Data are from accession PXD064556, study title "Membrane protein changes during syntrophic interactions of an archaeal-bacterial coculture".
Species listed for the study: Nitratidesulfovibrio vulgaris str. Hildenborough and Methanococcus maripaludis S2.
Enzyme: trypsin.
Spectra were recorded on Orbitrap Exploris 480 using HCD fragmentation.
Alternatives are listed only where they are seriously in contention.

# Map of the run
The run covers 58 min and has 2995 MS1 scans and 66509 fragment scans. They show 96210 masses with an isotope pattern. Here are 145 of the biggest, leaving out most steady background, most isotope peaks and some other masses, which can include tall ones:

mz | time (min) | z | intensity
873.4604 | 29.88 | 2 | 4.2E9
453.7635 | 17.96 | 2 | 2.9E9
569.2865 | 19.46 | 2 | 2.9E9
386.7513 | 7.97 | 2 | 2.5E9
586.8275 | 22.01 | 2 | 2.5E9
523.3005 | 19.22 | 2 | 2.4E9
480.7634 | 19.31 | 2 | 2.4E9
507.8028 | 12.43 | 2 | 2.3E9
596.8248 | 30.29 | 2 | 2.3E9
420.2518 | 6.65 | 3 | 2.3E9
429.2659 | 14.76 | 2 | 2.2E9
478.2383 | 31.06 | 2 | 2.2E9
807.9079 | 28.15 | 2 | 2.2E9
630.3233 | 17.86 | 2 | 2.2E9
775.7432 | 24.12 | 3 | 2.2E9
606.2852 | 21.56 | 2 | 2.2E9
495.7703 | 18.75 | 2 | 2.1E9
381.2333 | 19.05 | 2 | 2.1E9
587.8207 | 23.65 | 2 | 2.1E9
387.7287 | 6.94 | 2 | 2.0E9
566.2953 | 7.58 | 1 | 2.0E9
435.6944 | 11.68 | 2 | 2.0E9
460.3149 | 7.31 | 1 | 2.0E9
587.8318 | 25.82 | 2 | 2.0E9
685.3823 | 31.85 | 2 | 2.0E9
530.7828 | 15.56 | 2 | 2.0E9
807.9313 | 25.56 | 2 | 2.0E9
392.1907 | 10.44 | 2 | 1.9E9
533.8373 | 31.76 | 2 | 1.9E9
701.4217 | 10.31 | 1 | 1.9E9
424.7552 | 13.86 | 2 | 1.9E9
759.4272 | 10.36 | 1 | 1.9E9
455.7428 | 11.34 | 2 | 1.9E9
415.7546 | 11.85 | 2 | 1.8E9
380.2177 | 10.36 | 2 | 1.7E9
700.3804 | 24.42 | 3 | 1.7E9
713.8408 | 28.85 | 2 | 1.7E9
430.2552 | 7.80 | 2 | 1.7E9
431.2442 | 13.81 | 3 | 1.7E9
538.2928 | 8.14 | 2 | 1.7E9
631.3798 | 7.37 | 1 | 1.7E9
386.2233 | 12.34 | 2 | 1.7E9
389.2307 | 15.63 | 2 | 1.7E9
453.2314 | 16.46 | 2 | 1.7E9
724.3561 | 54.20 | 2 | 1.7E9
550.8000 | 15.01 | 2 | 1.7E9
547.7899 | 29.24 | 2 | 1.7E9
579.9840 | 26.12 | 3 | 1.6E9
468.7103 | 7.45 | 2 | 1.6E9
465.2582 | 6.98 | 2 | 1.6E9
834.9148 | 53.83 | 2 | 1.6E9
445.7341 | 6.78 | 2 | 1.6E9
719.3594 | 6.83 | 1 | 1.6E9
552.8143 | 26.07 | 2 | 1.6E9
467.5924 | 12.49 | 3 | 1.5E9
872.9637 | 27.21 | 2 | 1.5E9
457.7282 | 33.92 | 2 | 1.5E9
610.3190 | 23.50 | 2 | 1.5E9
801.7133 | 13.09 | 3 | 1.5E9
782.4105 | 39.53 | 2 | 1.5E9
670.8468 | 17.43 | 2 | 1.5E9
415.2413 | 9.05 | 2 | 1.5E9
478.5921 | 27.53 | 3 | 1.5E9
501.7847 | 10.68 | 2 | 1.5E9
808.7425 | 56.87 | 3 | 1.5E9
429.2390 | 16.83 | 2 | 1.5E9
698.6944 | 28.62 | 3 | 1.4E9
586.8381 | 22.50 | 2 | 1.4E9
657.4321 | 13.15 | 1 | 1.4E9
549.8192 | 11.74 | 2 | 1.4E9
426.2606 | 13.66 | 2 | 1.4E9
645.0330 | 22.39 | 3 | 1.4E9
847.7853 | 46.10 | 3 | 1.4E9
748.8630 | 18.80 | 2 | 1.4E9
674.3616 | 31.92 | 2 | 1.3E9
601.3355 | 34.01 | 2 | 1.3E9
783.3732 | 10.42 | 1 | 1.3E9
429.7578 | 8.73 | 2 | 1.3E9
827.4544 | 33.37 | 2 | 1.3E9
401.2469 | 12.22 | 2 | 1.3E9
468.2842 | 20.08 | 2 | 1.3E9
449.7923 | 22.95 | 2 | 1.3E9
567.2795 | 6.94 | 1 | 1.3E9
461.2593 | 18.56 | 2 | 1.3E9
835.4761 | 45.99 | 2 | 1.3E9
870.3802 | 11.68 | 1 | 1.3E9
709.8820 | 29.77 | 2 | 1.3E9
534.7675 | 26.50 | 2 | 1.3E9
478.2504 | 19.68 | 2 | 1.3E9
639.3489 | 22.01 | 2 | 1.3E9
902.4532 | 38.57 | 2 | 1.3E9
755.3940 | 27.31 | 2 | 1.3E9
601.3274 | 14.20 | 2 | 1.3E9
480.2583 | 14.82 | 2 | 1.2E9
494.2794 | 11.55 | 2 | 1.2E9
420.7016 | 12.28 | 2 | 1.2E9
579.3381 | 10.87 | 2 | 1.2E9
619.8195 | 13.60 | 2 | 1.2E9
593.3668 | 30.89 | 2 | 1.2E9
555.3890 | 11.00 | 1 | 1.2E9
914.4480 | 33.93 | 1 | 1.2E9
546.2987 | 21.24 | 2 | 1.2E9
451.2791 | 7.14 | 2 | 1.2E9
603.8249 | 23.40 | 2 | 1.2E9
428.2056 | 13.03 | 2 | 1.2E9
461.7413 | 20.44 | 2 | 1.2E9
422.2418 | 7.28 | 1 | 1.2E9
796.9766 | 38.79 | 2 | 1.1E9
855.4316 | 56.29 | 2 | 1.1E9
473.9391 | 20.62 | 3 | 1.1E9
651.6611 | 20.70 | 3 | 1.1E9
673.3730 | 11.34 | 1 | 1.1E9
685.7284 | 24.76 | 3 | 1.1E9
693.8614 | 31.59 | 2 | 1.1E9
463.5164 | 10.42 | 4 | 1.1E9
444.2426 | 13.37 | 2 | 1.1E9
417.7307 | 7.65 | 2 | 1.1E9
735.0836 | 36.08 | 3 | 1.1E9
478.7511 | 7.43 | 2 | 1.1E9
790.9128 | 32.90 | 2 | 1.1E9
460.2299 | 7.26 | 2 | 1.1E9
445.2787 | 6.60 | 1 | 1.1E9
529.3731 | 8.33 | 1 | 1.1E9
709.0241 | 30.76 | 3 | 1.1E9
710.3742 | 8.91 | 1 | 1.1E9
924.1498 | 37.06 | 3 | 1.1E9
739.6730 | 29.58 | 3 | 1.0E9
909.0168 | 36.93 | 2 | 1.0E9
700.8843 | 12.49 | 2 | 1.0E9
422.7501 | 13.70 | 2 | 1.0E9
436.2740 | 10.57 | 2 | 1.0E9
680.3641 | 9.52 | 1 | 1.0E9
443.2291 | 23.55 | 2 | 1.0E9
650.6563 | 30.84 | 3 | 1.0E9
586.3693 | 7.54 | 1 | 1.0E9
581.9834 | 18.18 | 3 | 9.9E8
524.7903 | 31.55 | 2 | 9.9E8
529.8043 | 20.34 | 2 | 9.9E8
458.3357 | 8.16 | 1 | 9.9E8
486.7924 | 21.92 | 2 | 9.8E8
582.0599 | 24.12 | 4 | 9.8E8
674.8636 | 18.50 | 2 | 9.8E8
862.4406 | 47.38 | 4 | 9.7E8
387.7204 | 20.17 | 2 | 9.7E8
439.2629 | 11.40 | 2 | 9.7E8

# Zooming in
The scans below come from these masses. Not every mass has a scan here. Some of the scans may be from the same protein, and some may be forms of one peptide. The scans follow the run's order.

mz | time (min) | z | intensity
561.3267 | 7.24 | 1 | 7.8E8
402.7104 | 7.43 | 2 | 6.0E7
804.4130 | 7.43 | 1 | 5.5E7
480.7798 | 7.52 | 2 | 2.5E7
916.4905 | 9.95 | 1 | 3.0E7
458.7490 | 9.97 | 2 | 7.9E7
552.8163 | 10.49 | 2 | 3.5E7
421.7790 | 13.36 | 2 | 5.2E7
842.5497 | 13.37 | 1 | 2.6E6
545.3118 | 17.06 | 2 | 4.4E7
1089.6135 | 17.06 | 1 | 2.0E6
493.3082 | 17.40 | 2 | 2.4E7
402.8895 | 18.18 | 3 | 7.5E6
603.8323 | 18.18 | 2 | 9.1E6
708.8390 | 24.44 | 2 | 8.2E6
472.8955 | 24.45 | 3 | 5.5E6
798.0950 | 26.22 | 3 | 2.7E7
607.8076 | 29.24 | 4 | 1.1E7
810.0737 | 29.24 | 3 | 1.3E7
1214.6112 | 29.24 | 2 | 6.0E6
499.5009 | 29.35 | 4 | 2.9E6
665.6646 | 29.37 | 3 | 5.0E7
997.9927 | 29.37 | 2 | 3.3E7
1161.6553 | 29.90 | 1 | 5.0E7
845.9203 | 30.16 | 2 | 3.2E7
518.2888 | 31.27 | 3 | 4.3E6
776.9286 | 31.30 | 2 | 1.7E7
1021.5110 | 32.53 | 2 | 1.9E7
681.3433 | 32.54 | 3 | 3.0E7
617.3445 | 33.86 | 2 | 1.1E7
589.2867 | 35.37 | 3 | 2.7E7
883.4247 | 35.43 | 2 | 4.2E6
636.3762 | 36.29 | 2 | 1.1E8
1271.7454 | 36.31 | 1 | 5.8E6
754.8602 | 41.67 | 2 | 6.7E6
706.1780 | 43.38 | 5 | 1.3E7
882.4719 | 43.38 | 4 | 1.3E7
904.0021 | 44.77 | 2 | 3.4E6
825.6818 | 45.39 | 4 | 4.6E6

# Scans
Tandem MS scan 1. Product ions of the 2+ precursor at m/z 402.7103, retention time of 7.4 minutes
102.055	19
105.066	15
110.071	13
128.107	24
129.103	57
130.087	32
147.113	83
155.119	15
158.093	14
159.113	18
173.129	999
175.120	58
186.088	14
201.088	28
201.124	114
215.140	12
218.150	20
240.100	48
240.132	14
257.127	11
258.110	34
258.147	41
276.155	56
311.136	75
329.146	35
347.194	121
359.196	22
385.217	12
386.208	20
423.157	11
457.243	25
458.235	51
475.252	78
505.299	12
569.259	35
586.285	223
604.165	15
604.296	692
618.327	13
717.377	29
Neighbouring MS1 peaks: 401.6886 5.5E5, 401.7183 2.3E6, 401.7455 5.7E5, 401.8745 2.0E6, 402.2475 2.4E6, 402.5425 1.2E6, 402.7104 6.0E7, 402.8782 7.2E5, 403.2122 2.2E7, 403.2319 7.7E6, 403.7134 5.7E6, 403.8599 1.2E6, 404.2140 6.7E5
Annotation:
147.113	y1
276.155	y2
347.194	y3
475.252	y4
604.296	y5
717.377	y6
359.196	y6 2+
201.124	b2
129.103	y1-H2O
130.087	y1-NH3
258.147	y2-H2O
457.243	y4-H2O
586.285	y5-H2O
173.129	a2
201.088	int AE
240.100	int EQ-H2O
258.110	int EQ
311.136	int EQA-H2O
329.146	int EQA
102.055	imm(E)
ID: SIEQAEK
Confidence in the match: firm, 99%

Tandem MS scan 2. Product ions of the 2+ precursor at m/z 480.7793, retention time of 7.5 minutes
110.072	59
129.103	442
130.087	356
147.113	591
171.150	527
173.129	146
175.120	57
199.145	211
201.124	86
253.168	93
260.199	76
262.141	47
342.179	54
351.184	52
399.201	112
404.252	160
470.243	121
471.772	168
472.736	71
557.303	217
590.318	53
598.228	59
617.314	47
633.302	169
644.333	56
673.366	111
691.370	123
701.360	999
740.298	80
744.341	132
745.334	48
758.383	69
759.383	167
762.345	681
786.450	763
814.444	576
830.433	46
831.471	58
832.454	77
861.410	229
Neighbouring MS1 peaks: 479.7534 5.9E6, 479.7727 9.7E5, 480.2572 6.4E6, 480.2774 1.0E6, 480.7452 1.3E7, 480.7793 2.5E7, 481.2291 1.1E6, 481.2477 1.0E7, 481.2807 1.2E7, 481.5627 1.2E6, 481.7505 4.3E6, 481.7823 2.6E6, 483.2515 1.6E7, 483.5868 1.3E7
Annotation:
147.113	y1
260.199	y2
404.252	y4
590.318	y6
691.370	y7
557.303	b5
644.333	b6
701.360	b7
351.184	b7 2+
814.444	b8
129.103	y1-H2O
130.087	y1-NH3
830.433	y8-NH3
253.168	b2-NH3
342.179	b7-H2O 2+
673.366	a7
786.450	a8
471.772	p-H2O 2+
ID: IRTGESGIK
Confidence in the match: firm, 99%

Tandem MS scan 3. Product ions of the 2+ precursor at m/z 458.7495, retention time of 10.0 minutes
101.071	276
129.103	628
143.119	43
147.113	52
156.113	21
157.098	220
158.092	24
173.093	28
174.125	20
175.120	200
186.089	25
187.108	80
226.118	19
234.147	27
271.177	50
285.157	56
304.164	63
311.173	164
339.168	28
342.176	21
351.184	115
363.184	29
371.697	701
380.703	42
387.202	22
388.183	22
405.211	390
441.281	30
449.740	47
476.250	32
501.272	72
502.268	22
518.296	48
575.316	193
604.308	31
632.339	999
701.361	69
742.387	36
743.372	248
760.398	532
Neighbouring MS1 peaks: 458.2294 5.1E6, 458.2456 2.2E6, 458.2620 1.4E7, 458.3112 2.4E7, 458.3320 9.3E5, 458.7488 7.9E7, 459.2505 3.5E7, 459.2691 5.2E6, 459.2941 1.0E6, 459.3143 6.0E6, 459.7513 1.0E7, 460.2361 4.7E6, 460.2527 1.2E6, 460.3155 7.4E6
Annotation:
175.120	y1
304.164	y2
405.211	y3
518.296	y4
575.316	y5
632.339	y6
760.398	y7
380.703	y7 2+
157.098	b2
285.157	b3
342.176	b4
158.092	y1-NH3
387.202	y3-H2O
388.183	y3-NH3
501.272	y4-NH3
743.372	y7-NH3
371.697	y7-H2O 2+
129.103	a2
449.740	p-H2O 2+
186.089	int QG
101.071	imm(Q)
ID: GVQGGITER
Confidence in the match: firm, 99%

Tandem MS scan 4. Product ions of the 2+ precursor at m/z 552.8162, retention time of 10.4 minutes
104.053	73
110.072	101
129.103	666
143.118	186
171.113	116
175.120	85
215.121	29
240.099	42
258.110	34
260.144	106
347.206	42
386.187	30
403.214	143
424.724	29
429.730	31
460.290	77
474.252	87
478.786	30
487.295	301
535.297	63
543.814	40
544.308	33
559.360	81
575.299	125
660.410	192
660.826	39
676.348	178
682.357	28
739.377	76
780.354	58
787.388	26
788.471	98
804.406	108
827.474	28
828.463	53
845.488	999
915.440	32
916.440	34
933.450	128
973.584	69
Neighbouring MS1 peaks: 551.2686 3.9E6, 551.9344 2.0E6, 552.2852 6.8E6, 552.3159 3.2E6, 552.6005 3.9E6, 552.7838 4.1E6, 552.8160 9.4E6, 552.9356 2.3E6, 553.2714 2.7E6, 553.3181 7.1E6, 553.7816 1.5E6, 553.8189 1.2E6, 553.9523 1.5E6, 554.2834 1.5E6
Annotation:
175.120	y1
347.206	y3
460.290	y4
559.360	y5
660.410	y6
788.471	y7
845.488	y8
973.584	y9
487.295	y9 2+
260.144	b2
827.474	y8-H2O
828.463	y8-NH3
478.786	y9-NH3 2+
543.814	p-H2O 2+
544.308	p-NH3 2+
104.053	imm(M)
ID: MKGQTVLATR
Confidence in the match: firm, 99%
Apparently also in the isolation window: AVEQTTAPMR/2 at m/z 552.28, with b2 171.113, y3 403.214, y4 474.252, y5 575.299, y6 676.348, y7 804.406, y8 933.450

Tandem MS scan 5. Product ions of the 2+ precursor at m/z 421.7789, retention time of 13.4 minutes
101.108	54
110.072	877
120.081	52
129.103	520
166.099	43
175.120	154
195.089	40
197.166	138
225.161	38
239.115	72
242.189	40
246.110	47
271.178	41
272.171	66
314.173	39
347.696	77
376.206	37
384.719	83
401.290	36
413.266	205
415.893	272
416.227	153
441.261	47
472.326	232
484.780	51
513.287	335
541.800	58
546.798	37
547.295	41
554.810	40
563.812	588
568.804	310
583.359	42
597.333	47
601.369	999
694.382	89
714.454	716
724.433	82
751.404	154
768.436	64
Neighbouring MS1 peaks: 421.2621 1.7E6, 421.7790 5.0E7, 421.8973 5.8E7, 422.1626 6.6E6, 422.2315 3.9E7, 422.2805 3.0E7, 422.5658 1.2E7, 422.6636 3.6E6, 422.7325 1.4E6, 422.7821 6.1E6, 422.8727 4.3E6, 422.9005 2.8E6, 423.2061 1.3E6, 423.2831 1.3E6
Annotation:
175.120	y1
401.290	y3
472.326	y4
601.369	y5
714.454	y6
242.189	b2
271.178	y2-NH3
583.359	y5-H2O
225.161	b2-NH3
101.108	a1
413.266	p-NH3 2+
314.173	int IEA
ID: KIEAIIR
Confidence in the match: good, 85%
Also possible: KLEAIIR (speculative, 15%)

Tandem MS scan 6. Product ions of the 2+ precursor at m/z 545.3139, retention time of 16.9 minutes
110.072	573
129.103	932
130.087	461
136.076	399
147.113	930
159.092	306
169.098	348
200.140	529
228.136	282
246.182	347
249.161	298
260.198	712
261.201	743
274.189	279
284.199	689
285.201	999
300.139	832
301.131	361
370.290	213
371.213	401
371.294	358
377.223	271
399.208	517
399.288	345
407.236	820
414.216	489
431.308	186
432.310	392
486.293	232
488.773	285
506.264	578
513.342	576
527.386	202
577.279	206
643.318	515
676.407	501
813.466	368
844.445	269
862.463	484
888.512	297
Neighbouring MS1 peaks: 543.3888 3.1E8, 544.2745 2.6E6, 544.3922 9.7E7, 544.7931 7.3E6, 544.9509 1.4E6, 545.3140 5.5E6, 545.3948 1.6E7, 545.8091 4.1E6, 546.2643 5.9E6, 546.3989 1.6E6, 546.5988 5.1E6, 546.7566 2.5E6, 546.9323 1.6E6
Annotation:
147.113	y1
246.182	y2
513.342	y5
676.407	y6
813.466	y7
407.236	y7 2+
488.773	y8 2+
414.216	b3
577.279	b4
844.445	b7
129.103	y1-H2O
130.087	y1-NH3
249.161	a2
110.072	imm(H)
136.076	imm(Y)
ID: LYHYPVAVK
Confidence in the match: firm, 99%

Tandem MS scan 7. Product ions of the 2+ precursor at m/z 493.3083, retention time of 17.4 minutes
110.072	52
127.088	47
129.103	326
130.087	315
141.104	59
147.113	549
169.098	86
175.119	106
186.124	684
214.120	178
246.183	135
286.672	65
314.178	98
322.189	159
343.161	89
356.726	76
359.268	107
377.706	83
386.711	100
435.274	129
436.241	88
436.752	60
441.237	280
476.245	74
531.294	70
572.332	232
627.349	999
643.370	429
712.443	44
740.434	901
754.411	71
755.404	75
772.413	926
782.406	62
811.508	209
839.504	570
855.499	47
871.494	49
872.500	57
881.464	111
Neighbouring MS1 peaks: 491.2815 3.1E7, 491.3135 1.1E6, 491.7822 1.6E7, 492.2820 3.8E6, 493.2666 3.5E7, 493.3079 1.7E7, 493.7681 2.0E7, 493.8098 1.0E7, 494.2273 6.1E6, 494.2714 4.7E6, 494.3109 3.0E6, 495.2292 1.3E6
Annotation:
147.113	y1
246.183	y2
359.268	y3
627.349	b5
314.178	b5 2+
740.434	b6
839.504	b7
129.103	y1-H2O
130.087	y1-NH3
855.499	y7-NH3
712.443	a6
811.508	a7
ID: IERLDIVK
Confidence in the match: good, 90%
Apparently also in the isolation window: NVEAHLFR/2 at m/z 493.27, with y1 175.119, b2 214.120, y2 322.189, b3 343.161, y3 435.274, y4 572.332, y5 643.370, y6 772.413

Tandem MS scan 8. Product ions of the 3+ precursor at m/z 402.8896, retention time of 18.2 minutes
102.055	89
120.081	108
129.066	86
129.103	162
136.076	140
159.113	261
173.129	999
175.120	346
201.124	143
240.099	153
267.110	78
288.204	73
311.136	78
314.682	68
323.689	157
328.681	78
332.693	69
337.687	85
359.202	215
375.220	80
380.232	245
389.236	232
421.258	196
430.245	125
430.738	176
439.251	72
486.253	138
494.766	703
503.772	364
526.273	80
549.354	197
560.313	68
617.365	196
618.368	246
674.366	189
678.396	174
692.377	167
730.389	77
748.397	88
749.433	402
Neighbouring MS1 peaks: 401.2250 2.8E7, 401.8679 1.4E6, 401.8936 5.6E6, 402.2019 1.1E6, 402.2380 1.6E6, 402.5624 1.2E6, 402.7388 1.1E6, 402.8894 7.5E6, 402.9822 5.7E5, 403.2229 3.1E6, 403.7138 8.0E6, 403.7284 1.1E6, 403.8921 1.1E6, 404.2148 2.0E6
Compared with scan 1, the neutral mass is about 402.24 Da heavier. Recurring here: that scan's b2. Shifted by that mass, divided by the ion's charge: that scan's y1 to 549.354 (y4 here), y2 to 678.396 (y5 here), y3 to 749.433 (y6 here), y6 2+ to 560.313 (y9 2+ here).
Annotation:
175.120	y1
421.258	y3
549.354	y4
678.396	y5
749.433	y6
375.220	y6 2+
439.251	y7 2+
503.772	y8 2+
560.313	y9 2+
201.124	b2
430.245	y7-H2O 2+
430.738	y7-NH3 2+
494.766	y8-H2O 2+
173.129	a2
102.055	imm(E)
120.081	imm(F)
ID: SIEQAEKFVR
Confidence in the match: firm, 99%

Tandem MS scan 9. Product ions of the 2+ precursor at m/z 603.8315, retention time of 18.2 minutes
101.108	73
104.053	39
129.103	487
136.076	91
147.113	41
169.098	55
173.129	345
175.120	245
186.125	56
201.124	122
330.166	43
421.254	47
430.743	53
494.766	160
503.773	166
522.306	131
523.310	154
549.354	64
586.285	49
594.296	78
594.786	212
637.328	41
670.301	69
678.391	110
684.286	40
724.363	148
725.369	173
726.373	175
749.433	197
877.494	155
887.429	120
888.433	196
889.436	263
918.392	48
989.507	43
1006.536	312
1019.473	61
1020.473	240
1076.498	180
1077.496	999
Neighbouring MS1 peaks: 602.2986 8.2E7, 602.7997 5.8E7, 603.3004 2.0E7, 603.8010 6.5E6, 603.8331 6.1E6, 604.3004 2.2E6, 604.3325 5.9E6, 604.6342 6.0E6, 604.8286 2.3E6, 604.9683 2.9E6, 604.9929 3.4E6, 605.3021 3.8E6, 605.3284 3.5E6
The same neutral mass as scan 8, in a different charge state and at about the same time. Recurring here: scan 8's b2, y1, y3, y4, y5, y6 and y8 2+.
Annotation:
175.120	y1
421.254	y3
549.354	y4
678.391	y5
749.433	y6
877.494	y7
1006.536	y8
503.773	y8 2+
201.124	b2
330.166	b3
989.507	y8-NH3
494.766	y8-H2O 2+
173.129	a2
101.108	imm(K)
ID: SIEQAEKFVR
Confidence in the match: firm, 99%
Apparently also in the isolation window: KGMYSDYALR/2 at m/z 602.30, with b2 186.125, y4 522.306, y5 637.328, y6 724.363, y7 887.429

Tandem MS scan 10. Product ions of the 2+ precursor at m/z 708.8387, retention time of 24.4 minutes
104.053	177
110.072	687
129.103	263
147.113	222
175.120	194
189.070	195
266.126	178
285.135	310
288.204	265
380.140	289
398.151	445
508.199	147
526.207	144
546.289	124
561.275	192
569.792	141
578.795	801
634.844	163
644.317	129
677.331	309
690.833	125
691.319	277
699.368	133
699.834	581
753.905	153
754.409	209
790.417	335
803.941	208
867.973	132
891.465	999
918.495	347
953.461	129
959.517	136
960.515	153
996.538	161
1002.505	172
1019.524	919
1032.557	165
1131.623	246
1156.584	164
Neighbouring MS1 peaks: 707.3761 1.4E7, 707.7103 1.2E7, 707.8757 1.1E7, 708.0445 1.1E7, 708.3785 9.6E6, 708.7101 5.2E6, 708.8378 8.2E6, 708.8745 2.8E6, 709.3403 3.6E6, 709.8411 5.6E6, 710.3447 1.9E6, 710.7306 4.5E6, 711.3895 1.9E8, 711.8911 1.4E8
Annotation:
175.120	y1
288.204	y2
546.289	y4
677.331	y5
790.417	y6
891.465	y7
1019.524	y8
1156.584	y9
578.795	y9 2+
644.317	y10 2+
398.151	b3
526.207	b4
1002.505	y8-NH3
569.792	y9-H2O 2+
380.140	b3-H2O
508.199	b4-H2O
699.834	p-H2O 2+
266.126	int HQ
104.053	imm(M)
110.072	imm(H)
ID: EMHQTLMEELR
Confidence in the match: firm, 99%

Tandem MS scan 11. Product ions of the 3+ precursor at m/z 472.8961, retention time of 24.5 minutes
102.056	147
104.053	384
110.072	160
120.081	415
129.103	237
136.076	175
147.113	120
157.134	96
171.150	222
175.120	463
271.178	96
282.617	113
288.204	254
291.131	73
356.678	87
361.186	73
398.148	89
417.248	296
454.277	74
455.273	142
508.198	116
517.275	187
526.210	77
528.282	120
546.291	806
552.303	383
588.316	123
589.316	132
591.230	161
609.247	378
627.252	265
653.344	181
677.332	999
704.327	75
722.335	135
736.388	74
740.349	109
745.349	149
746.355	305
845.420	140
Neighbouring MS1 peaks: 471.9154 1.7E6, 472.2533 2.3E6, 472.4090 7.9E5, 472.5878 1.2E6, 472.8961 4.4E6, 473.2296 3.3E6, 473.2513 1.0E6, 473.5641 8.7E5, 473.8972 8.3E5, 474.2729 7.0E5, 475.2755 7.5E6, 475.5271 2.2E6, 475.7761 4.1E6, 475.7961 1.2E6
Same neutral mass as scan 10, in a different charge state and at about the same time. The peaks in common include that scan's b3, b4, y1, y2, y4 and y5.
Annotation:
175.120	y1
288.204	y2
417.248	y3
546.291	y4
677.332	y5
398.148	b3
526.210	b4
740.349	b6
271.178	y2-NH3
528.282	y4-H2O
508.198	b4-H2O
609.247	b5-H2O
722.335	b6-H2O
102.056	a1
104.053	imm(M)
110.072	imm(H)
ID: EMHQTLMEELR
Confidence in the match: firm, 99%

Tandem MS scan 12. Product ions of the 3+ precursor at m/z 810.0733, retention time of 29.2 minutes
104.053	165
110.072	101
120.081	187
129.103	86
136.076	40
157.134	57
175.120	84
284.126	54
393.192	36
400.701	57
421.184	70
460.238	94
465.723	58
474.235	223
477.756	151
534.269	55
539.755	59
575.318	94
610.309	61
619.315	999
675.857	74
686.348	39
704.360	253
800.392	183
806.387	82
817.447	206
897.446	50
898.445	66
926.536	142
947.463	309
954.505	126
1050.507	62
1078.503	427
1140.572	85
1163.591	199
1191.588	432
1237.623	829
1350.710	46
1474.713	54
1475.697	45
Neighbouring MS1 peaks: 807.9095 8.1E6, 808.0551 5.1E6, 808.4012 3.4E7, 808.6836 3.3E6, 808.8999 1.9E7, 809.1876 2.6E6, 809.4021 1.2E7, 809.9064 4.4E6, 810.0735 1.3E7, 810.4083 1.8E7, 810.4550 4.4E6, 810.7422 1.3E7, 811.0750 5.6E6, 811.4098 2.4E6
Annotation:
175.120	y1
575.318	y5
704.360	y6
817.447	y7
954.505	y8
477.756	y8 2+
1140.572	y10
1237.623	y11
619.315	y11 2+
1350.710	y12
675.857	y12 2+
686.348	b6
800.392	b7
400.701	b7 2+
947.463	b8
474.235	b8 2+
1078.503	b9
539.755	b9 2+
1191.588	b10
1474.713	b13
806.387	b14 2+
610.309	y11-H2O 2+
465.723	b8-NH3 2+
1050.507	a9
1163.591	a10
284.126	int PGE
421.184	int PGEH
534.269	int PGEHI
104.053	imm(M)
110.072	imm(H)
120.081	imm(F)
ID: TERGEINFMIPGEHIEATVER
Confidence in the match: firm, 99%

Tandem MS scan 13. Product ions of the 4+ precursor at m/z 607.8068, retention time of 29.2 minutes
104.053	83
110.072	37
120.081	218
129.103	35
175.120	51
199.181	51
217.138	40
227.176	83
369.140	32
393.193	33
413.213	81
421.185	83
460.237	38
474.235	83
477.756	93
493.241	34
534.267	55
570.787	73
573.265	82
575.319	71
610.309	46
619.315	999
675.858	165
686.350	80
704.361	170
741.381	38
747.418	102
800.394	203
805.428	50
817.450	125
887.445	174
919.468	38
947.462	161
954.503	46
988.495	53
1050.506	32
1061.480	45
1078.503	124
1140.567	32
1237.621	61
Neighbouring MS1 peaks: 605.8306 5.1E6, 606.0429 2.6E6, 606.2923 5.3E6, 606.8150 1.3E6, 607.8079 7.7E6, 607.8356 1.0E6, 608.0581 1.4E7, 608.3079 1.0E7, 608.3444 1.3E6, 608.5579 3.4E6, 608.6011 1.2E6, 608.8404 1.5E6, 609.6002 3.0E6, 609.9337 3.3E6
The same neutral mass as scan 12, at another charge and at about the same time. Recurring here: scan 12's y6, y7, y8, y8 2+, y10, y11, y11 2+ and y12 2+.
Annotation:
175.120	y1
575.319	y5
704.361	y6
817.450	y7
954.503	y8
477.756	y8 2+
1140.567	y10
570.787	y10 2+
1237.621	y11
619.315	y11 2+
413.213	y11 3+
675.858	y12 2+
741.381	y13 2+
573.265	b5
686.350	b6
800.394	b7
947.462	b8
474.235	b8 2+
1078.503	b9
610.309	y11-H2O 2+
919.468	y16-H2O 2+
1061.480	b9-NH3
1050.506	a9
421.185	int PGEH
534.267	int PGEHI
104.053	imm(M)
110.072	imm(H)
120.081	imm(F)
ID: TERGEINFMIPGEHIEATVER
Confidence in the match: firm, 99%

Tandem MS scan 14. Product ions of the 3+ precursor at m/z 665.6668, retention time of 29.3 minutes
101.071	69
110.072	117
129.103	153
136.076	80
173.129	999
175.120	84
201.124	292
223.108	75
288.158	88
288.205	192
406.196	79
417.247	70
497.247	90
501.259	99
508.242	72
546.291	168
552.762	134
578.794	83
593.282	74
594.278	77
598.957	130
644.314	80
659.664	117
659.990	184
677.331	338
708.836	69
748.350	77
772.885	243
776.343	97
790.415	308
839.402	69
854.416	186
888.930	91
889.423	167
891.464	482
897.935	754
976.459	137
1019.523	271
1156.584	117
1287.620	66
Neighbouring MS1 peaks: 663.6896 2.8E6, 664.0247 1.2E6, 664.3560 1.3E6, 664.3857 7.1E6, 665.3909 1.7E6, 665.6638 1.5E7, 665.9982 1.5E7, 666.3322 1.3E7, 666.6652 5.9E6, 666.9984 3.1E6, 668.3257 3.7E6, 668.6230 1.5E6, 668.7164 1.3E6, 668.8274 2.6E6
Against scan 11, this peptide measures about 578.31 Da heavier. The peaks in common include scan 11's y1, y2, y3, y4 and y5. Shifted by that mass: that scan's b3 to 976.459 (b8 here).
Annotation:
175.120	y1
288.205	y2
417.247	y3
546.291	y4
677.331	y5
790.415	y6
891.464	y7
1019.523	y8
1156.584	y9
578.794	y9 2+
1287.620	y10
644.314	y10 2+
708.836	y11 2+
772.885	y12 2+
854.416	y13 2+
897.935	y14 2+
598.957	y14 3+
201.124	b2
288.158	b3
839.402	b7
976.459	b8
552.762	b9 2+
501.259	y8-H2O 2+
888.930	y14-H2O 2+
889.423	y14-NH3 2+
594.278	b10-H2O 2+
173.129	a2
659.664	p-H2O 3+
659.990	p-NH3 3+
508.242	int SYKE
101.071	imm(Q)
110.072	imm(H)
136.076	imm(Y)
ID: SLSYKEMHQTLMEELR
Confidence in the match: firm, 99%

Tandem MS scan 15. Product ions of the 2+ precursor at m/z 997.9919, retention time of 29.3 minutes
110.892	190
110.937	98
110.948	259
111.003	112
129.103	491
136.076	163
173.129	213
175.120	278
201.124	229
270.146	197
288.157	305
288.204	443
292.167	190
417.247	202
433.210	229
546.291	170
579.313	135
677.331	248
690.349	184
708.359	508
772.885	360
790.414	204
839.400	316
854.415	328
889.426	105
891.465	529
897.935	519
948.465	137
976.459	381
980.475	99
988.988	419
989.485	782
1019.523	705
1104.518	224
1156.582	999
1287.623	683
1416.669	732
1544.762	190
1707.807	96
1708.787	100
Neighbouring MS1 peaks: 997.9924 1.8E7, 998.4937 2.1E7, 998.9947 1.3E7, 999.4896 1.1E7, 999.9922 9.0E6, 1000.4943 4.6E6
Same neutral mass as scan 14, in a different charge state and at about the same time. Recurring here: that scan's y6, y7, y8, y9, y10, y12 2+, y13 2+ and y14 2+.
Annotation:
175.120	y1
288.204	y2
417.247	y3
546.291	y4
677.331	y5
790.414	y6
891.465	y7
1019.523	y8
1156.582	y9
1287.623	y10
1416.669	y11
1544.762	y12
772.885	y12 2+
854.415	y13 2+
897.935	y14 2+
201.124	b2
288.157	b3
579.313	b5
708.359	b6
839.400	b7
976.459	b8
1104.518	b9
889.426	y14-NH3 2+
270.146	b3-H2O
433.210	b4-H2O
690.349	b6-H2O
173.129	a2
948.465	a8
988.988	p-H2O 2+
989.485	p-NH3 2+
292.167	int YK
136.076	imm(Y)
ID: SLSYKEMHQTLMEELR
Confidence in the match: firm, 99%

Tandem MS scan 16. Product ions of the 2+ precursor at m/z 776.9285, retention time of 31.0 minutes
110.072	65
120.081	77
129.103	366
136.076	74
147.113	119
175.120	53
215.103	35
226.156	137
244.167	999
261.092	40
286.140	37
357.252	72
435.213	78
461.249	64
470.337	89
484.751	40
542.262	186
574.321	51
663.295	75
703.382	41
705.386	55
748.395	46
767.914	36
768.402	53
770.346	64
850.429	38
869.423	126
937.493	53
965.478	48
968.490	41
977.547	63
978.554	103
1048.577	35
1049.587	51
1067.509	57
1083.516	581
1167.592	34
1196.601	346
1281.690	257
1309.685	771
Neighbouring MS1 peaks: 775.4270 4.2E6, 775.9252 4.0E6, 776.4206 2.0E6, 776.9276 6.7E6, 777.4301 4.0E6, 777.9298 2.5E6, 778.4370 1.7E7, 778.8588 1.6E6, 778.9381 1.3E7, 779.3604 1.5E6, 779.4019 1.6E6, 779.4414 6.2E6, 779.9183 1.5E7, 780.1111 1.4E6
Annotation:
147.113	y1
244.167	y2
357.252	y3
470.337	y4
770.346	b6
869.423	b7
435.213	b7 2+
968.490	b8
484.751	b8 2+
1083.516	b9
542.262	b9 2+
1196.601	b10
1309.685	b11
129.103	y1-H2O
226.156	y2-H2O
1281.690	a11
767.914	p-H2O 2+
215.103	int VD
136.076	imm(Y)
ID: YRGTEYVVDLLPK
Confidence in the match: firm, 99%

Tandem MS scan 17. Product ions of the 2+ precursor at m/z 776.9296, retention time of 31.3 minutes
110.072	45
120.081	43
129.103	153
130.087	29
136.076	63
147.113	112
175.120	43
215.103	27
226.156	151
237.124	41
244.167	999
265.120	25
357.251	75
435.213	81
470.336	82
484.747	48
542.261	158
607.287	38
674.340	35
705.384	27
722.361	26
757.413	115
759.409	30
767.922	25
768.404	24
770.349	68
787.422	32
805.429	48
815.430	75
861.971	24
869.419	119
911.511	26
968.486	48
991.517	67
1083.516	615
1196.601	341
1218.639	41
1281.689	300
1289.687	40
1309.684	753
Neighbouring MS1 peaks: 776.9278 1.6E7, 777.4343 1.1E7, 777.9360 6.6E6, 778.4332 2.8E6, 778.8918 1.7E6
The same precursor as scan 16 and at about the same time. Recurring here: scan 16's b9, b9 2+, b10, b11, y1, y2, y3 and y4.
Annotation:
147.113	y1
244.167	y2
357.251	y3
470.336	y4
607.287	b5
770.349	b6
869.419	b7
435.213	b7 2+
968.486	b8
484.747	b8 2+
1083.516	b9
542.261	b9 2+
1196.601	b10
1309.684	b11
129.103	y1-H2O
130.087	y1-NH3
226.156	y2-H2O
1281.689	a11
767.922	p-H2O 2+
215.103	int VD
136.076	imm(Y)
ID: YRGTEYVVDLLPK
Confidence in the match: firm, 99%

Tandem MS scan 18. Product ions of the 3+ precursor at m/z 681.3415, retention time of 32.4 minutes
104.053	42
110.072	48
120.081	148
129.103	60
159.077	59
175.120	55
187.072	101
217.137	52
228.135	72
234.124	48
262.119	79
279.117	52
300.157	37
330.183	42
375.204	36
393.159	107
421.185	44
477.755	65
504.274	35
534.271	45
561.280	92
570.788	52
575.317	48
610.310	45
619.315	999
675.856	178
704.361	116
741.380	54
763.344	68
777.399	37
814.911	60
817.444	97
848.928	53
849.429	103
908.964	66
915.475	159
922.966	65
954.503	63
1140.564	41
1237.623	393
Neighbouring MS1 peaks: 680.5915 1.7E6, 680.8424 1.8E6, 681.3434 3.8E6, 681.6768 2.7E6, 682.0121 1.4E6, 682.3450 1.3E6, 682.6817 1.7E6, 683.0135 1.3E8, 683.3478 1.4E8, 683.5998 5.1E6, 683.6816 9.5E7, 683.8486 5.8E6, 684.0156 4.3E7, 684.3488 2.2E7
Compared with scan 12, this peptide measures about 386.20 Da lighter. Recurring here: scan 12's y6, y7, y8, y8 2+, y10, y11, y11 2+ and y12 2+. Shifted by that mass: that scan's b6 to 300.157 (b3 here).
Annotation:
175.120	y1
575.317	y5
704.361	y6
817.444	y7
954.503	y8
477.755	y8 2+
1140.564	y10
570.788	y10 2+
1237.623	y11
619.315	y11 2+
675.856	y12 2+
741.380	y13 2+
814.911	y14 2+
187.072	b2
300.157	b3
610.310	y11-H2O 2+
159.077	a2
228.135	int IN
234.124	int NF-CO
262.119	int NF
279.117	int FM
375.204	int INF
393.159	int NFM
421.185	int PGEH
534.271	int PGEHI
104.053	imm(M)
110.072	imm(H)
120.081	imm(F)
ID: GEINFMIPGEHIEATVER
Confidence in the match: firm, 99%

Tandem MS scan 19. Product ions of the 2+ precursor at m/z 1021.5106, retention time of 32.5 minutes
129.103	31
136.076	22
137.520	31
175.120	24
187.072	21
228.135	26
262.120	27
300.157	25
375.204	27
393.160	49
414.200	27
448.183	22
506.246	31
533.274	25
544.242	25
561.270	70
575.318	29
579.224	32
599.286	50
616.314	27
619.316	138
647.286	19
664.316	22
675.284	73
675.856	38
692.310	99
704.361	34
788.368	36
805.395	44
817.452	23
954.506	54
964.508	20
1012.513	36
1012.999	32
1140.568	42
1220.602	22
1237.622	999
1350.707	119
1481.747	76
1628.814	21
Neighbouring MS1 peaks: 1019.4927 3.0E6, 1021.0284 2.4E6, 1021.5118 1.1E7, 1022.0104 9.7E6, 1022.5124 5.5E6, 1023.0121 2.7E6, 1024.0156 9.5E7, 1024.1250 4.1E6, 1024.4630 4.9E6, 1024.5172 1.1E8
The same neutral mass as scan 18, in a different charge state and at about the same time. The peaks in common include scan 18's y5, y6, y7, y8, y10, y11, y11 2+ and y12 2+.
Annotation:
175.120	y1
575.318	y5
704.361	y6
817.452	y7
954.506	y8
1140.568	y10
1237.622	y11
619.316	y11 2+
1350.707	y12
675.856	y12 2+
1481.747	y13
1628.814	y14
187.072	b2
300.157	b3
414.200	b4
561.270	b5
692.310	b6
805.395	b7
533.274	y9-H2O 2+
1220.602	y11-NH3
544.242	b5-NH3
675.284	b6-NH3
788.368	b7-NH3
664.316	a6
1012.513	p-H2O 2+
1012.999	p-NH3 2+
228.135	int IN
262.120	int NF
375.204	int INF
393.160	int NFM
506.246	int INFM
ID: GEINFMIPGEHIEATVER
Confidence in the match: firm, 99%

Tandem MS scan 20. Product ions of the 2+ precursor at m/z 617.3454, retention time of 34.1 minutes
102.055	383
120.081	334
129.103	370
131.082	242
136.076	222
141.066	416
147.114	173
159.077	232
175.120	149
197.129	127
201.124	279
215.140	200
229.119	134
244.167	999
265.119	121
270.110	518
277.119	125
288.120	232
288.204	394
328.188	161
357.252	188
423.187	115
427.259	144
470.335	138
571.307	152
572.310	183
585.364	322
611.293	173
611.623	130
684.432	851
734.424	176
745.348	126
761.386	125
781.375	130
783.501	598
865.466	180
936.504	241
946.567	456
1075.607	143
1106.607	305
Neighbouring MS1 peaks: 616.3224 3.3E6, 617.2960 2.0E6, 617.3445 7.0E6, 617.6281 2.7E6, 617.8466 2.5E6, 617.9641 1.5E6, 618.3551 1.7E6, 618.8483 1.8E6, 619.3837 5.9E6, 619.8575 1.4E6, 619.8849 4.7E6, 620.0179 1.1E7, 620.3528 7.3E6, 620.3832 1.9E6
Relative to scan 16, the neutral mass is about 319.17 Da lighter. Shared peaks include that scan's y1, y2, y3 and y4.
Annotation:
147.114	y1
244.167	y2
357.252	y3
470.335	y4
585.364	y5
684.432	y6
783.501	y7
946.567	y8
1075.607	y9
159.077	b2
288.120	b3
129.103	y1-H2O
141.066	b2-H2O
270.110	b3-H2O
131.082	a2
201.124	int DL-CO
229.119	int DL
328.188	int VDL
427.259	int VVDL
102.055	imm(E)
136.076	imm(Y)
ID: GTEYVVDLLPK
Confidence in the match: firm, 99%

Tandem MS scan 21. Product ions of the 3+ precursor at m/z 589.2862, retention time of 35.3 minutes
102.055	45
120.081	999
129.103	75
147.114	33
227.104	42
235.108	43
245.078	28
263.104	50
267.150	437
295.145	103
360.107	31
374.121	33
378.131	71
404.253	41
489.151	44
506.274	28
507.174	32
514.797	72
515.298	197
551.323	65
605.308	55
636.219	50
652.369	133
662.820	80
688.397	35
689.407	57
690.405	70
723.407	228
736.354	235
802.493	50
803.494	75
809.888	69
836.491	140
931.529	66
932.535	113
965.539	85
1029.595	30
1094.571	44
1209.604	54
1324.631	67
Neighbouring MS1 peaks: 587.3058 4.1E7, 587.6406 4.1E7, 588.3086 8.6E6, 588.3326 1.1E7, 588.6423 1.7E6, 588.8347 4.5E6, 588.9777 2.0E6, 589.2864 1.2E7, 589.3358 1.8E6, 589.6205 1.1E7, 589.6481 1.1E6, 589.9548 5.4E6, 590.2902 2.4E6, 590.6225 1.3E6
Annotation:
147.114	y1
404.253	y3
551.323	y4
652.369	y5
723.407	y6
836.491	y7
965.539	y8
1094.571	y9
1209.604	y10
605.308	y10 2+
1324.631	y11
662.820	y11 2+
736.354	y12 2+
809.888	y13 2+
295.145	b2
129.103	y1-H2O
267.150	a2
235.108	int FD-CO
245.078	int DE
263.104	int FD
360.107	int DDE
374.121	int DEE
378.131	int FDD
489.151	int DDEE
507.174	int FDDE
102.055	imm(E)
120.081	imm(F)
ID: FFFDDEELATFKEK
Confidence in the match: firm, 99%

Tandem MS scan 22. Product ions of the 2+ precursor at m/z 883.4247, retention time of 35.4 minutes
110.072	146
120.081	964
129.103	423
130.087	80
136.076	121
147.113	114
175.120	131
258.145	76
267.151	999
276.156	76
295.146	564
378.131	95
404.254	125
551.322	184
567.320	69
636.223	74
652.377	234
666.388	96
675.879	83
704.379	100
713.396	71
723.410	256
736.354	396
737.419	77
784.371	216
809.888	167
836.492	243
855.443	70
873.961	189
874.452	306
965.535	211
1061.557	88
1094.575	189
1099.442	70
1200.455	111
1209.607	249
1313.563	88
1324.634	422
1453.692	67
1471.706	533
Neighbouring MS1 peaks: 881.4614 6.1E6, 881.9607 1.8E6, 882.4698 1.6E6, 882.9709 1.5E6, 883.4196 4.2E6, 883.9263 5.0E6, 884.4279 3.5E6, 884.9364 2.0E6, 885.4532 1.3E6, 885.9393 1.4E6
Same neutral mass as scan 21, at another charge and at about the same time. Recurring here: scan 21's y6, y7, y8, y9, y10, y11, y12 2+ and y13 2+.
Annotation:
147.113	y1
276.156	y2
404.254	y3
551.322	y4
723.410	y6
836.492	y7
965.535	y8
1094.575	y9
1209.607	y10
1324.634	y11
1471.706	y12
736.354	y12 2+
809.888	y13 2+
295.146	b2
129.103	y1-H2O
130.087	y1-NH3
258.145	y2-H2O
1453.692	y12-H2O
267.151	a2
378.131	int FDD
120.081	imm(F)
ID: FFFDDEELATFKEK
Confidence in the match: firm, 99%

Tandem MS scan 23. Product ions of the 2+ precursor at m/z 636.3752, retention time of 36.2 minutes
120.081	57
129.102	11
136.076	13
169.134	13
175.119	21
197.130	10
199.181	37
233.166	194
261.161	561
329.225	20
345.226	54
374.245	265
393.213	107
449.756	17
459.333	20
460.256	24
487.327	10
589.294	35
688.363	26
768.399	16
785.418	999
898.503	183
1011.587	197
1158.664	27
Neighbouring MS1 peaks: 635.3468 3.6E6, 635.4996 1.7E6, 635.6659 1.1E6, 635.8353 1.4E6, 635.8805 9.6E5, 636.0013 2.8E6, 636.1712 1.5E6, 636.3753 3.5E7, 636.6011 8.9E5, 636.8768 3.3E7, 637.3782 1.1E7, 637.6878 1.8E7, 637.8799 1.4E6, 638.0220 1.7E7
Annotation:
175.119	y1
345.226	y3
460.256	y4
589.294	y5
688.363	y6
785.418	y7
393.213	y7 2+
898.503	y8
449.756	y8 2+
1011.587	y9
1158.664	y10
261.161	b2
374.245	b3
487.327	b4
768.399	y7-NH3
233.166	a2
459.333	a4
169.134	int PV-CO
197.130	int PV
120.081	imm(F)
ID: IFIIPVEDAVR
Confidence in the match: firm, 99%

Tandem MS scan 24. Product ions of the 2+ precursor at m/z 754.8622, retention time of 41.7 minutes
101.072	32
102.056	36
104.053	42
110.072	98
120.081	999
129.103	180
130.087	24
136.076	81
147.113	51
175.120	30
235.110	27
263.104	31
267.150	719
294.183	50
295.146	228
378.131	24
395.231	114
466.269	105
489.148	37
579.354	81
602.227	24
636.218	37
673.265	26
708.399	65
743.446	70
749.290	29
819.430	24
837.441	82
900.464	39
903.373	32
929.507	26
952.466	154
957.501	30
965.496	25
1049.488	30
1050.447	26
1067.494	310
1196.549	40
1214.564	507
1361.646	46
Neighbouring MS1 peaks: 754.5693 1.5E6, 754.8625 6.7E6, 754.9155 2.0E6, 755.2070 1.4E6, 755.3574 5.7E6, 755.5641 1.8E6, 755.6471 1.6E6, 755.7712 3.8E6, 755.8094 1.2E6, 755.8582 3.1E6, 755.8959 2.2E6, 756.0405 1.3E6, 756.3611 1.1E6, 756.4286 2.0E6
Compared with scan 22, the neutral mass is about 257.12 Da lighter. The peaks in common include that scan's b2 and y1. Moved by the same mass: scan 22's y7 to 579.354 (y5 here), y8 to 708.399 (y6 here), y9 to 837.441 (y7 here), y10 to 952.466 (y8 here), y11 to 1067.494 (y9 here).
Annotation:
147.113	y1
294.183	y2
395.231	y3
466.269	y4
579.354	y5
708.399	y6
837.441	y7
952.466	y8
1067.494	y9
1214.564	y10
295.146	b2
129.103	y1-H2O
130.087	y1-NH3
819.430	y7-H2O
1049.488	y9-H2O
1196.549	y10-H2O
267.150	a2
235.110	int FD-CO
263.104	int FD
378.131	int FDD
489.148	int DDEE
102.056	imm(E)
120.081	imm(F)
ID: FFFDDEELATFK
Confidence in the match: good, 90%

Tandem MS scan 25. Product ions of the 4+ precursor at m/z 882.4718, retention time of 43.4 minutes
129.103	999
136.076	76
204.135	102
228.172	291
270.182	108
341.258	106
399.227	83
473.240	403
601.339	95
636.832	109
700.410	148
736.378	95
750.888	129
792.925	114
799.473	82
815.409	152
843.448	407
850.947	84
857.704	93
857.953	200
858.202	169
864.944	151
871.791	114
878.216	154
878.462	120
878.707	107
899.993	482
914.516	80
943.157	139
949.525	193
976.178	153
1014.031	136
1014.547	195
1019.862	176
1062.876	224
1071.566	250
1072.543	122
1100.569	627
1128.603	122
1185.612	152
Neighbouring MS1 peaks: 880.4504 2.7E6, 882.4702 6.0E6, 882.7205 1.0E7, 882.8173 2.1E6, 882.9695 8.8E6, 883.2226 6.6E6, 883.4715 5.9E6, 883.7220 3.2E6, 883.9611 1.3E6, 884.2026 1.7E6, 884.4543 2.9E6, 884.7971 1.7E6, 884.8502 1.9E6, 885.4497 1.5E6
Annotation:
204.135	y2
473.240	y5
736.378	y14 2+
792.925	y15 2+
843.448	y16 2+
899.993	y17 2+
949.525	y18 2+
1014.031	y19 2+
1071.566	y20 2+
1185.612	y22 2+
871.791	y24 3+
943.157	y26 3+
1019.862	y28 3+
1062.876	y29 3+
1100.569	y30 3+
857.704	y31 4+
228.172	b2
341.258	b3
601.339	b5
700.410	b6
799.473	b7
914.516	b8
636.832	b11 2+
750.888	b13 2+
815.409	b14 2+
864.944	b15 2+
976.178	b26 3+
129.103	y1-H2O
878.216	p-NH3 4+
857.953	y31 4+ 13C
858.202	y31 4+ 13C2
878.462	p-NH3 4+ 13C
878.707	p-NH3 4+ 13C2
ID: VKLEMVVDDKDIDEVITIIRENAETGKPGDGK
Confidence in the match: firm, 99%

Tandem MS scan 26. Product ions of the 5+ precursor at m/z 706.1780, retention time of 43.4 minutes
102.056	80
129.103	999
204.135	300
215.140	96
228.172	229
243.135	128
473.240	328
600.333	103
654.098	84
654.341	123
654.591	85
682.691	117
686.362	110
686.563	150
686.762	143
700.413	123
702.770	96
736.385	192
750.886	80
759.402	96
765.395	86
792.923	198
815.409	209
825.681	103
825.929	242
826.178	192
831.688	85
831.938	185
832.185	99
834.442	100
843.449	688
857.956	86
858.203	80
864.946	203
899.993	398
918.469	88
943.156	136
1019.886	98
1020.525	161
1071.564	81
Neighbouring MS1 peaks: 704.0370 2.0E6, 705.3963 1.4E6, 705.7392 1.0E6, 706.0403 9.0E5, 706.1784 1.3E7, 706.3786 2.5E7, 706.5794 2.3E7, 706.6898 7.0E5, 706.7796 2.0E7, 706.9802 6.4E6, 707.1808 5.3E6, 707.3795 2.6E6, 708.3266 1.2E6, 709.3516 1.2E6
The same neutral mass as scan 25, in a different charge state and at about the same time. Shared peaks include that scan's y2, y5, y14 2+, y15 2+, y16 2+, y17 2+, y20 2+ and y26 3+.
Annotation:
204.135	y2
473.240	y5
759.402	y8
736.385	y14 2+
792.923	y15 2+
843.449	y16 2+
899.993	y17 2+
600.333	y17 3+
1071.564	y20 2+
943.156	y26 3+
686.362	y31 5+
228.172	b2
700.413	b6
750.886	b13 2+
815.409	b14 2+
864.946	b15 2+
129.103	y1-H2O
834.442	y16-H2O 2+
702.770	p-NH3 5+
215.140	int IT
243.135	int LE
102.056	imm(E)
686.563	y31 5+ 13C
686.762	y31 5+ 13C2
ID: VKLEMVVDDKDIDEVITIIRENAETGKPGDGK
Confidence in the match: good, 90%

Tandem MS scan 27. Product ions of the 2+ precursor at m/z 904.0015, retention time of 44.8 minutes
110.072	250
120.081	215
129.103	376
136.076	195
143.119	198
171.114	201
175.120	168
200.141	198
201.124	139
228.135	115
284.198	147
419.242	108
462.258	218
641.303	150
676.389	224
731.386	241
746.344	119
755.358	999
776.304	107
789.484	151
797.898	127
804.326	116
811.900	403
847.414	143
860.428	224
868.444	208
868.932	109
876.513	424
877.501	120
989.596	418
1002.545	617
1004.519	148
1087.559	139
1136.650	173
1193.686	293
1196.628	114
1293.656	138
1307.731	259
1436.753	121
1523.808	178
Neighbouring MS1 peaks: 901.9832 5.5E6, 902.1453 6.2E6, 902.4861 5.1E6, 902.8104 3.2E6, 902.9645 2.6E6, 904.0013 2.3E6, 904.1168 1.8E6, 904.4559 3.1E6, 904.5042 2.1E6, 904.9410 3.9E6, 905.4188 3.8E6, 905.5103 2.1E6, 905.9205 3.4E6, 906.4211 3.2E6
Annotation:
462.258	y4
676.389	y6
789.484	y7
876.513	y8
989.596	y9
1136.650	y10
1193.686	y11
1307.731	y12
1523.808	y14
171.114	b2
284.198	b3
129.103	y1-H2O
143.119	a2
120.081	imm(F)
ID: GILSENGFLSLTISEVK
Confidence in the match: firm, 99%

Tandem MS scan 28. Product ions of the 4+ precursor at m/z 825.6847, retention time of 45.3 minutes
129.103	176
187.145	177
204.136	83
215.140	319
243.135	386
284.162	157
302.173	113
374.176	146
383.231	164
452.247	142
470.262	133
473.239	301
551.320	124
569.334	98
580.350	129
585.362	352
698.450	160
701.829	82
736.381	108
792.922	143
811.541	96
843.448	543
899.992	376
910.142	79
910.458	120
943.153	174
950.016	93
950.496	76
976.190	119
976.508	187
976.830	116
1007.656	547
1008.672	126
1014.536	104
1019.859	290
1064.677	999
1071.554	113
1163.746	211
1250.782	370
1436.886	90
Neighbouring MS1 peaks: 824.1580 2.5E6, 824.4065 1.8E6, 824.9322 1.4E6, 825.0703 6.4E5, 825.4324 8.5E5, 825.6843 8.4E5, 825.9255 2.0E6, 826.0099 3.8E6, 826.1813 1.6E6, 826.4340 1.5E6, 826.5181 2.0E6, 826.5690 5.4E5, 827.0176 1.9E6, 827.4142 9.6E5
Against scan 26, the neutral mass is about 227.14 Da lighter. Recurring here: that scan's y2, y14 2+, y15 2+, y16 2+, y17 2+ and y20 2+. Moved by the same mass, divided by the ion's charge: that scan's b14 2+ to 701.829 (b12 2+ here).
Annotation:
204.136	y2
736.381	y14 2+
792.922	y15 2+
843.448	y16 2+
899.992	y17 2+
1071.554	y20 2+
910.142	y25 3+
976.190	y27 3+
1019.859	y28 3+
243.135	b2
374.176	b3
473.239	b4
701.829	b12 2+
943.153	b25 3+
129.103	y1-H2O
215.140	a2
ID: LEMVVDDKDIDEVITIIRENAETGKPGDGK
Confidence in the match: good, 90%
Apparently also in the isolation window: TLSVSVGPVIIPDILK/2 at m/z 826.01, with b3 302.173, y5 585.362, y6 698.450, y9 1007.656, y10 1064.677, y11 1163.746, y12 1250.782, y14 1436.886

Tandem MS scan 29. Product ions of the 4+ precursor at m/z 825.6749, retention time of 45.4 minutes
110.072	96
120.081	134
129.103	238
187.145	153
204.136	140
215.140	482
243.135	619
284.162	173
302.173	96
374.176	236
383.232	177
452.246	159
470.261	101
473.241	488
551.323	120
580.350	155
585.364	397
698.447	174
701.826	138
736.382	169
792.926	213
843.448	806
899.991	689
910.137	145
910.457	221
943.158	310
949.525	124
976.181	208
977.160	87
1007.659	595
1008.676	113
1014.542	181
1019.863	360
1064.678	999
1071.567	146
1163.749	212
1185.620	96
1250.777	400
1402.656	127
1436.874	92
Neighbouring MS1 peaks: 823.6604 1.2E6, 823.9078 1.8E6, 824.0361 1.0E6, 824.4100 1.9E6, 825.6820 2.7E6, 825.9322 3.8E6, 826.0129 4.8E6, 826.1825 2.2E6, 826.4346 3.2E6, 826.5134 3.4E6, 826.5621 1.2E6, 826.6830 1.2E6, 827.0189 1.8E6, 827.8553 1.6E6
The same precursor as scan 28 and at about the same time. The peaks in common include scan 28's y14 2+, y15 2+, y16 2+, y17 2+, y20 2+, y25 3+, y27 3+ and y28 3+.
Annotation:
204.136	y2
736.382	y14 2+
792.926	y15 2+
843.448	y16 2+
899.991	y17 2+
949.525	y18 2+
1071.567	y20 2+
1185.620	y22 2+
910.137	y25 3+
976.181	y27 3+
1019.863	y28 3+
243.135	b2
374.176	b3
473.241	b4
1402.656	b12
701.826	b12 2+
943.158	b25 3+
129.103	y1-H2O
215.140	a2
ID: LEMVVDDKDIDEVITIIRENAETGKPGDGK
Confidence in the match: good, 90%
Apparently also in the isolation window: TLSVSVGPVIIPDILK/2 at m/z 826.01, with b3 302.173, y5 585.364, y6 698.447, y9 1007.659, y10 1064.678, y11 1163.749, y12 1250.777, y14 1436.874

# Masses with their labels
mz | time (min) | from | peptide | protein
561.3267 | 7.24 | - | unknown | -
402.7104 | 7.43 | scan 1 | SIEQAEK | DUF169 domain-containing protein (Q72FM7)
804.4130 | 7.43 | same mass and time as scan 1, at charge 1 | SIEQAEK | DUF169 domain-containing protein (Q72FM7)
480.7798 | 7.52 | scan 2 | IRTGESGIK | glnK1
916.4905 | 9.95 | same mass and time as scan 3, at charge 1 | GVQGGITER | glnK1
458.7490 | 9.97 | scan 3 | GVQGGITER | glnK1
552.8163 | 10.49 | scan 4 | MKGQTVLATR | DUF169 domain-containing protein (Q72FM7)
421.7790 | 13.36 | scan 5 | KIEAIIR | glnK1
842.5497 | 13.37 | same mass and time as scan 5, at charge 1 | KIEAIIR | glnK1
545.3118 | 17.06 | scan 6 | LYHYPVAVK | DUF169 domain-containing protein (Q72FM7)
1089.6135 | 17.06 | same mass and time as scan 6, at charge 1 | LYHYPVAVK | DUF169 domain-containing protein (Q72FM7)
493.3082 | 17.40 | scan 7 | IERLDIVK | glnK1
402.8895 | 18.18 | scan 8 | SIEQAEKFVR | DUF169 domain-containing protein (Q72FM7)
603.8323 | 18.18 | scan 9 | SIEQAEKFVR | DUF169 domain-containing protein (Q72FM7)
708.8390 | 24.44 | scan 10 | EMHQTLMEELR | DUF169 domain-containing protein (Q72FM7)
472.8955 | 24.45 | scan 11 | EMHQTLMEELR | DUF169 domain-containing protein (Q72FM7)
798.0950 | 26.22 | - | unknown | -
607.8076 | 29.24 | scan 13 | TERGEINFMIPGEHIEATVER | DUF169 domain-containing protein (Q72FM7)
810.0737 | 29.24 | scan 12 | TERGEINFMIPGEHIEATVER | DUF169 domain-containing protein (Q72FM7)
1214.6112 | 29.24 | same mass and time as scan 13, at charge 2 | TERGEINFMIPGEHIEATVER | DUF169 domain-containing protein (Q72FM7)
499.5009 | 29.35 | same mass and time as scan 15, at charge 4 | SLSYKEMHQTLMEELR | DUF169 domain-containing protein (Q72FM7)
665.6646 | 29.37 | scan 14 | SLSYKEMHQTLMEELR | DUF169 domain-containing protein (Q72FM7)
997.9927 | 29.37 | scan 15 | SLSYKEMHQTLMEELR | DUF169 domain-containing protein (Q72FM7)
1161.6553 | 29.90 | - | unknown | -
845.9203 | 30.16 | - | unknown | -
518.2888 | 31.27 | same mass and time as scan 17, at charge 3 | YRGTEYVVDLLPK | glnK1
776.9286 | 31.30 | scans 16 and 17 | YRGTEYVVDLLPK | glnK1
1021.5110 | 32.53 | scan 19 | GEINFMIPGEHIEATVER | DUF169 domain-containing protein (Q72FM7)
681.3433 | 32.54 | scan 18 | GEINFMIPGEHIEATVER | DUF169 domain-containing protein (Q72FM7)
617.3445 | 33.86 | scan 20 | GTEYVVDLLPK | glnK1
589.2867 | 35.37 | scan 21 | FFFDDEELATFKEK | DUF169 domain-containing protein (Q72FM7)
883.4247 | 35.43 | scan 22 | FFFDDEELATFKEK | DUF169 domain-containing protein (Q72FM7)
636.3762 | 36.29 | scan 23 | IFIIPVEDAVR | glnK1
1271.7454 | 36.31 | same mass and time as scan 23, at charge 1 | IFIIPVEDAVR | glnK1
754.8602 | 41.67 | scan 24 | FFFDDEELATFK | DUF169 domain-containing protein (Q72FM7)
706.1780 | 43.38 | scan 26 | VKLEMVVDDKDIDEVITIIRENAETGKPGDGK | glnK1
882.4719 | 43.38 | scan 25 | VKLEMVVDDKDIDEVITIIRENAETGKPGDGK | glnK1
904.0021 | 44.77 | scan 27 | GILSENGFLSLTISEVK | glnK1
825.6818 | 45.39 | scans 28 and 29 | LEMVVDDKDIDEVITIIRENAETGKPGDGK | glnK1

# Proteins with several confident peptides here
- Scans 1, 4, 6, 8, 9, 10, 11, 12, 13, 14, 15, 18, 19, 21, 22 and 24: 10 peptides of DUF169 domain-containing protein (DVU_0186, Q72FM7, Nitratidesulfovibrio vulgaris). These scans cover residues 2-40, 61-70, 101-110 and 201-221 of its 259 residues.
- Scans 2, 3, 5, 7, 16, 17, 20, 23, 25, 26, 27, 28 and 29: 10 peptides of Nitrogen regulatory protein P-II (glnK1, Q6M153, Methanococcus maripaludis). These scans cover residues 3-34 and 37-110 of its 112 residues.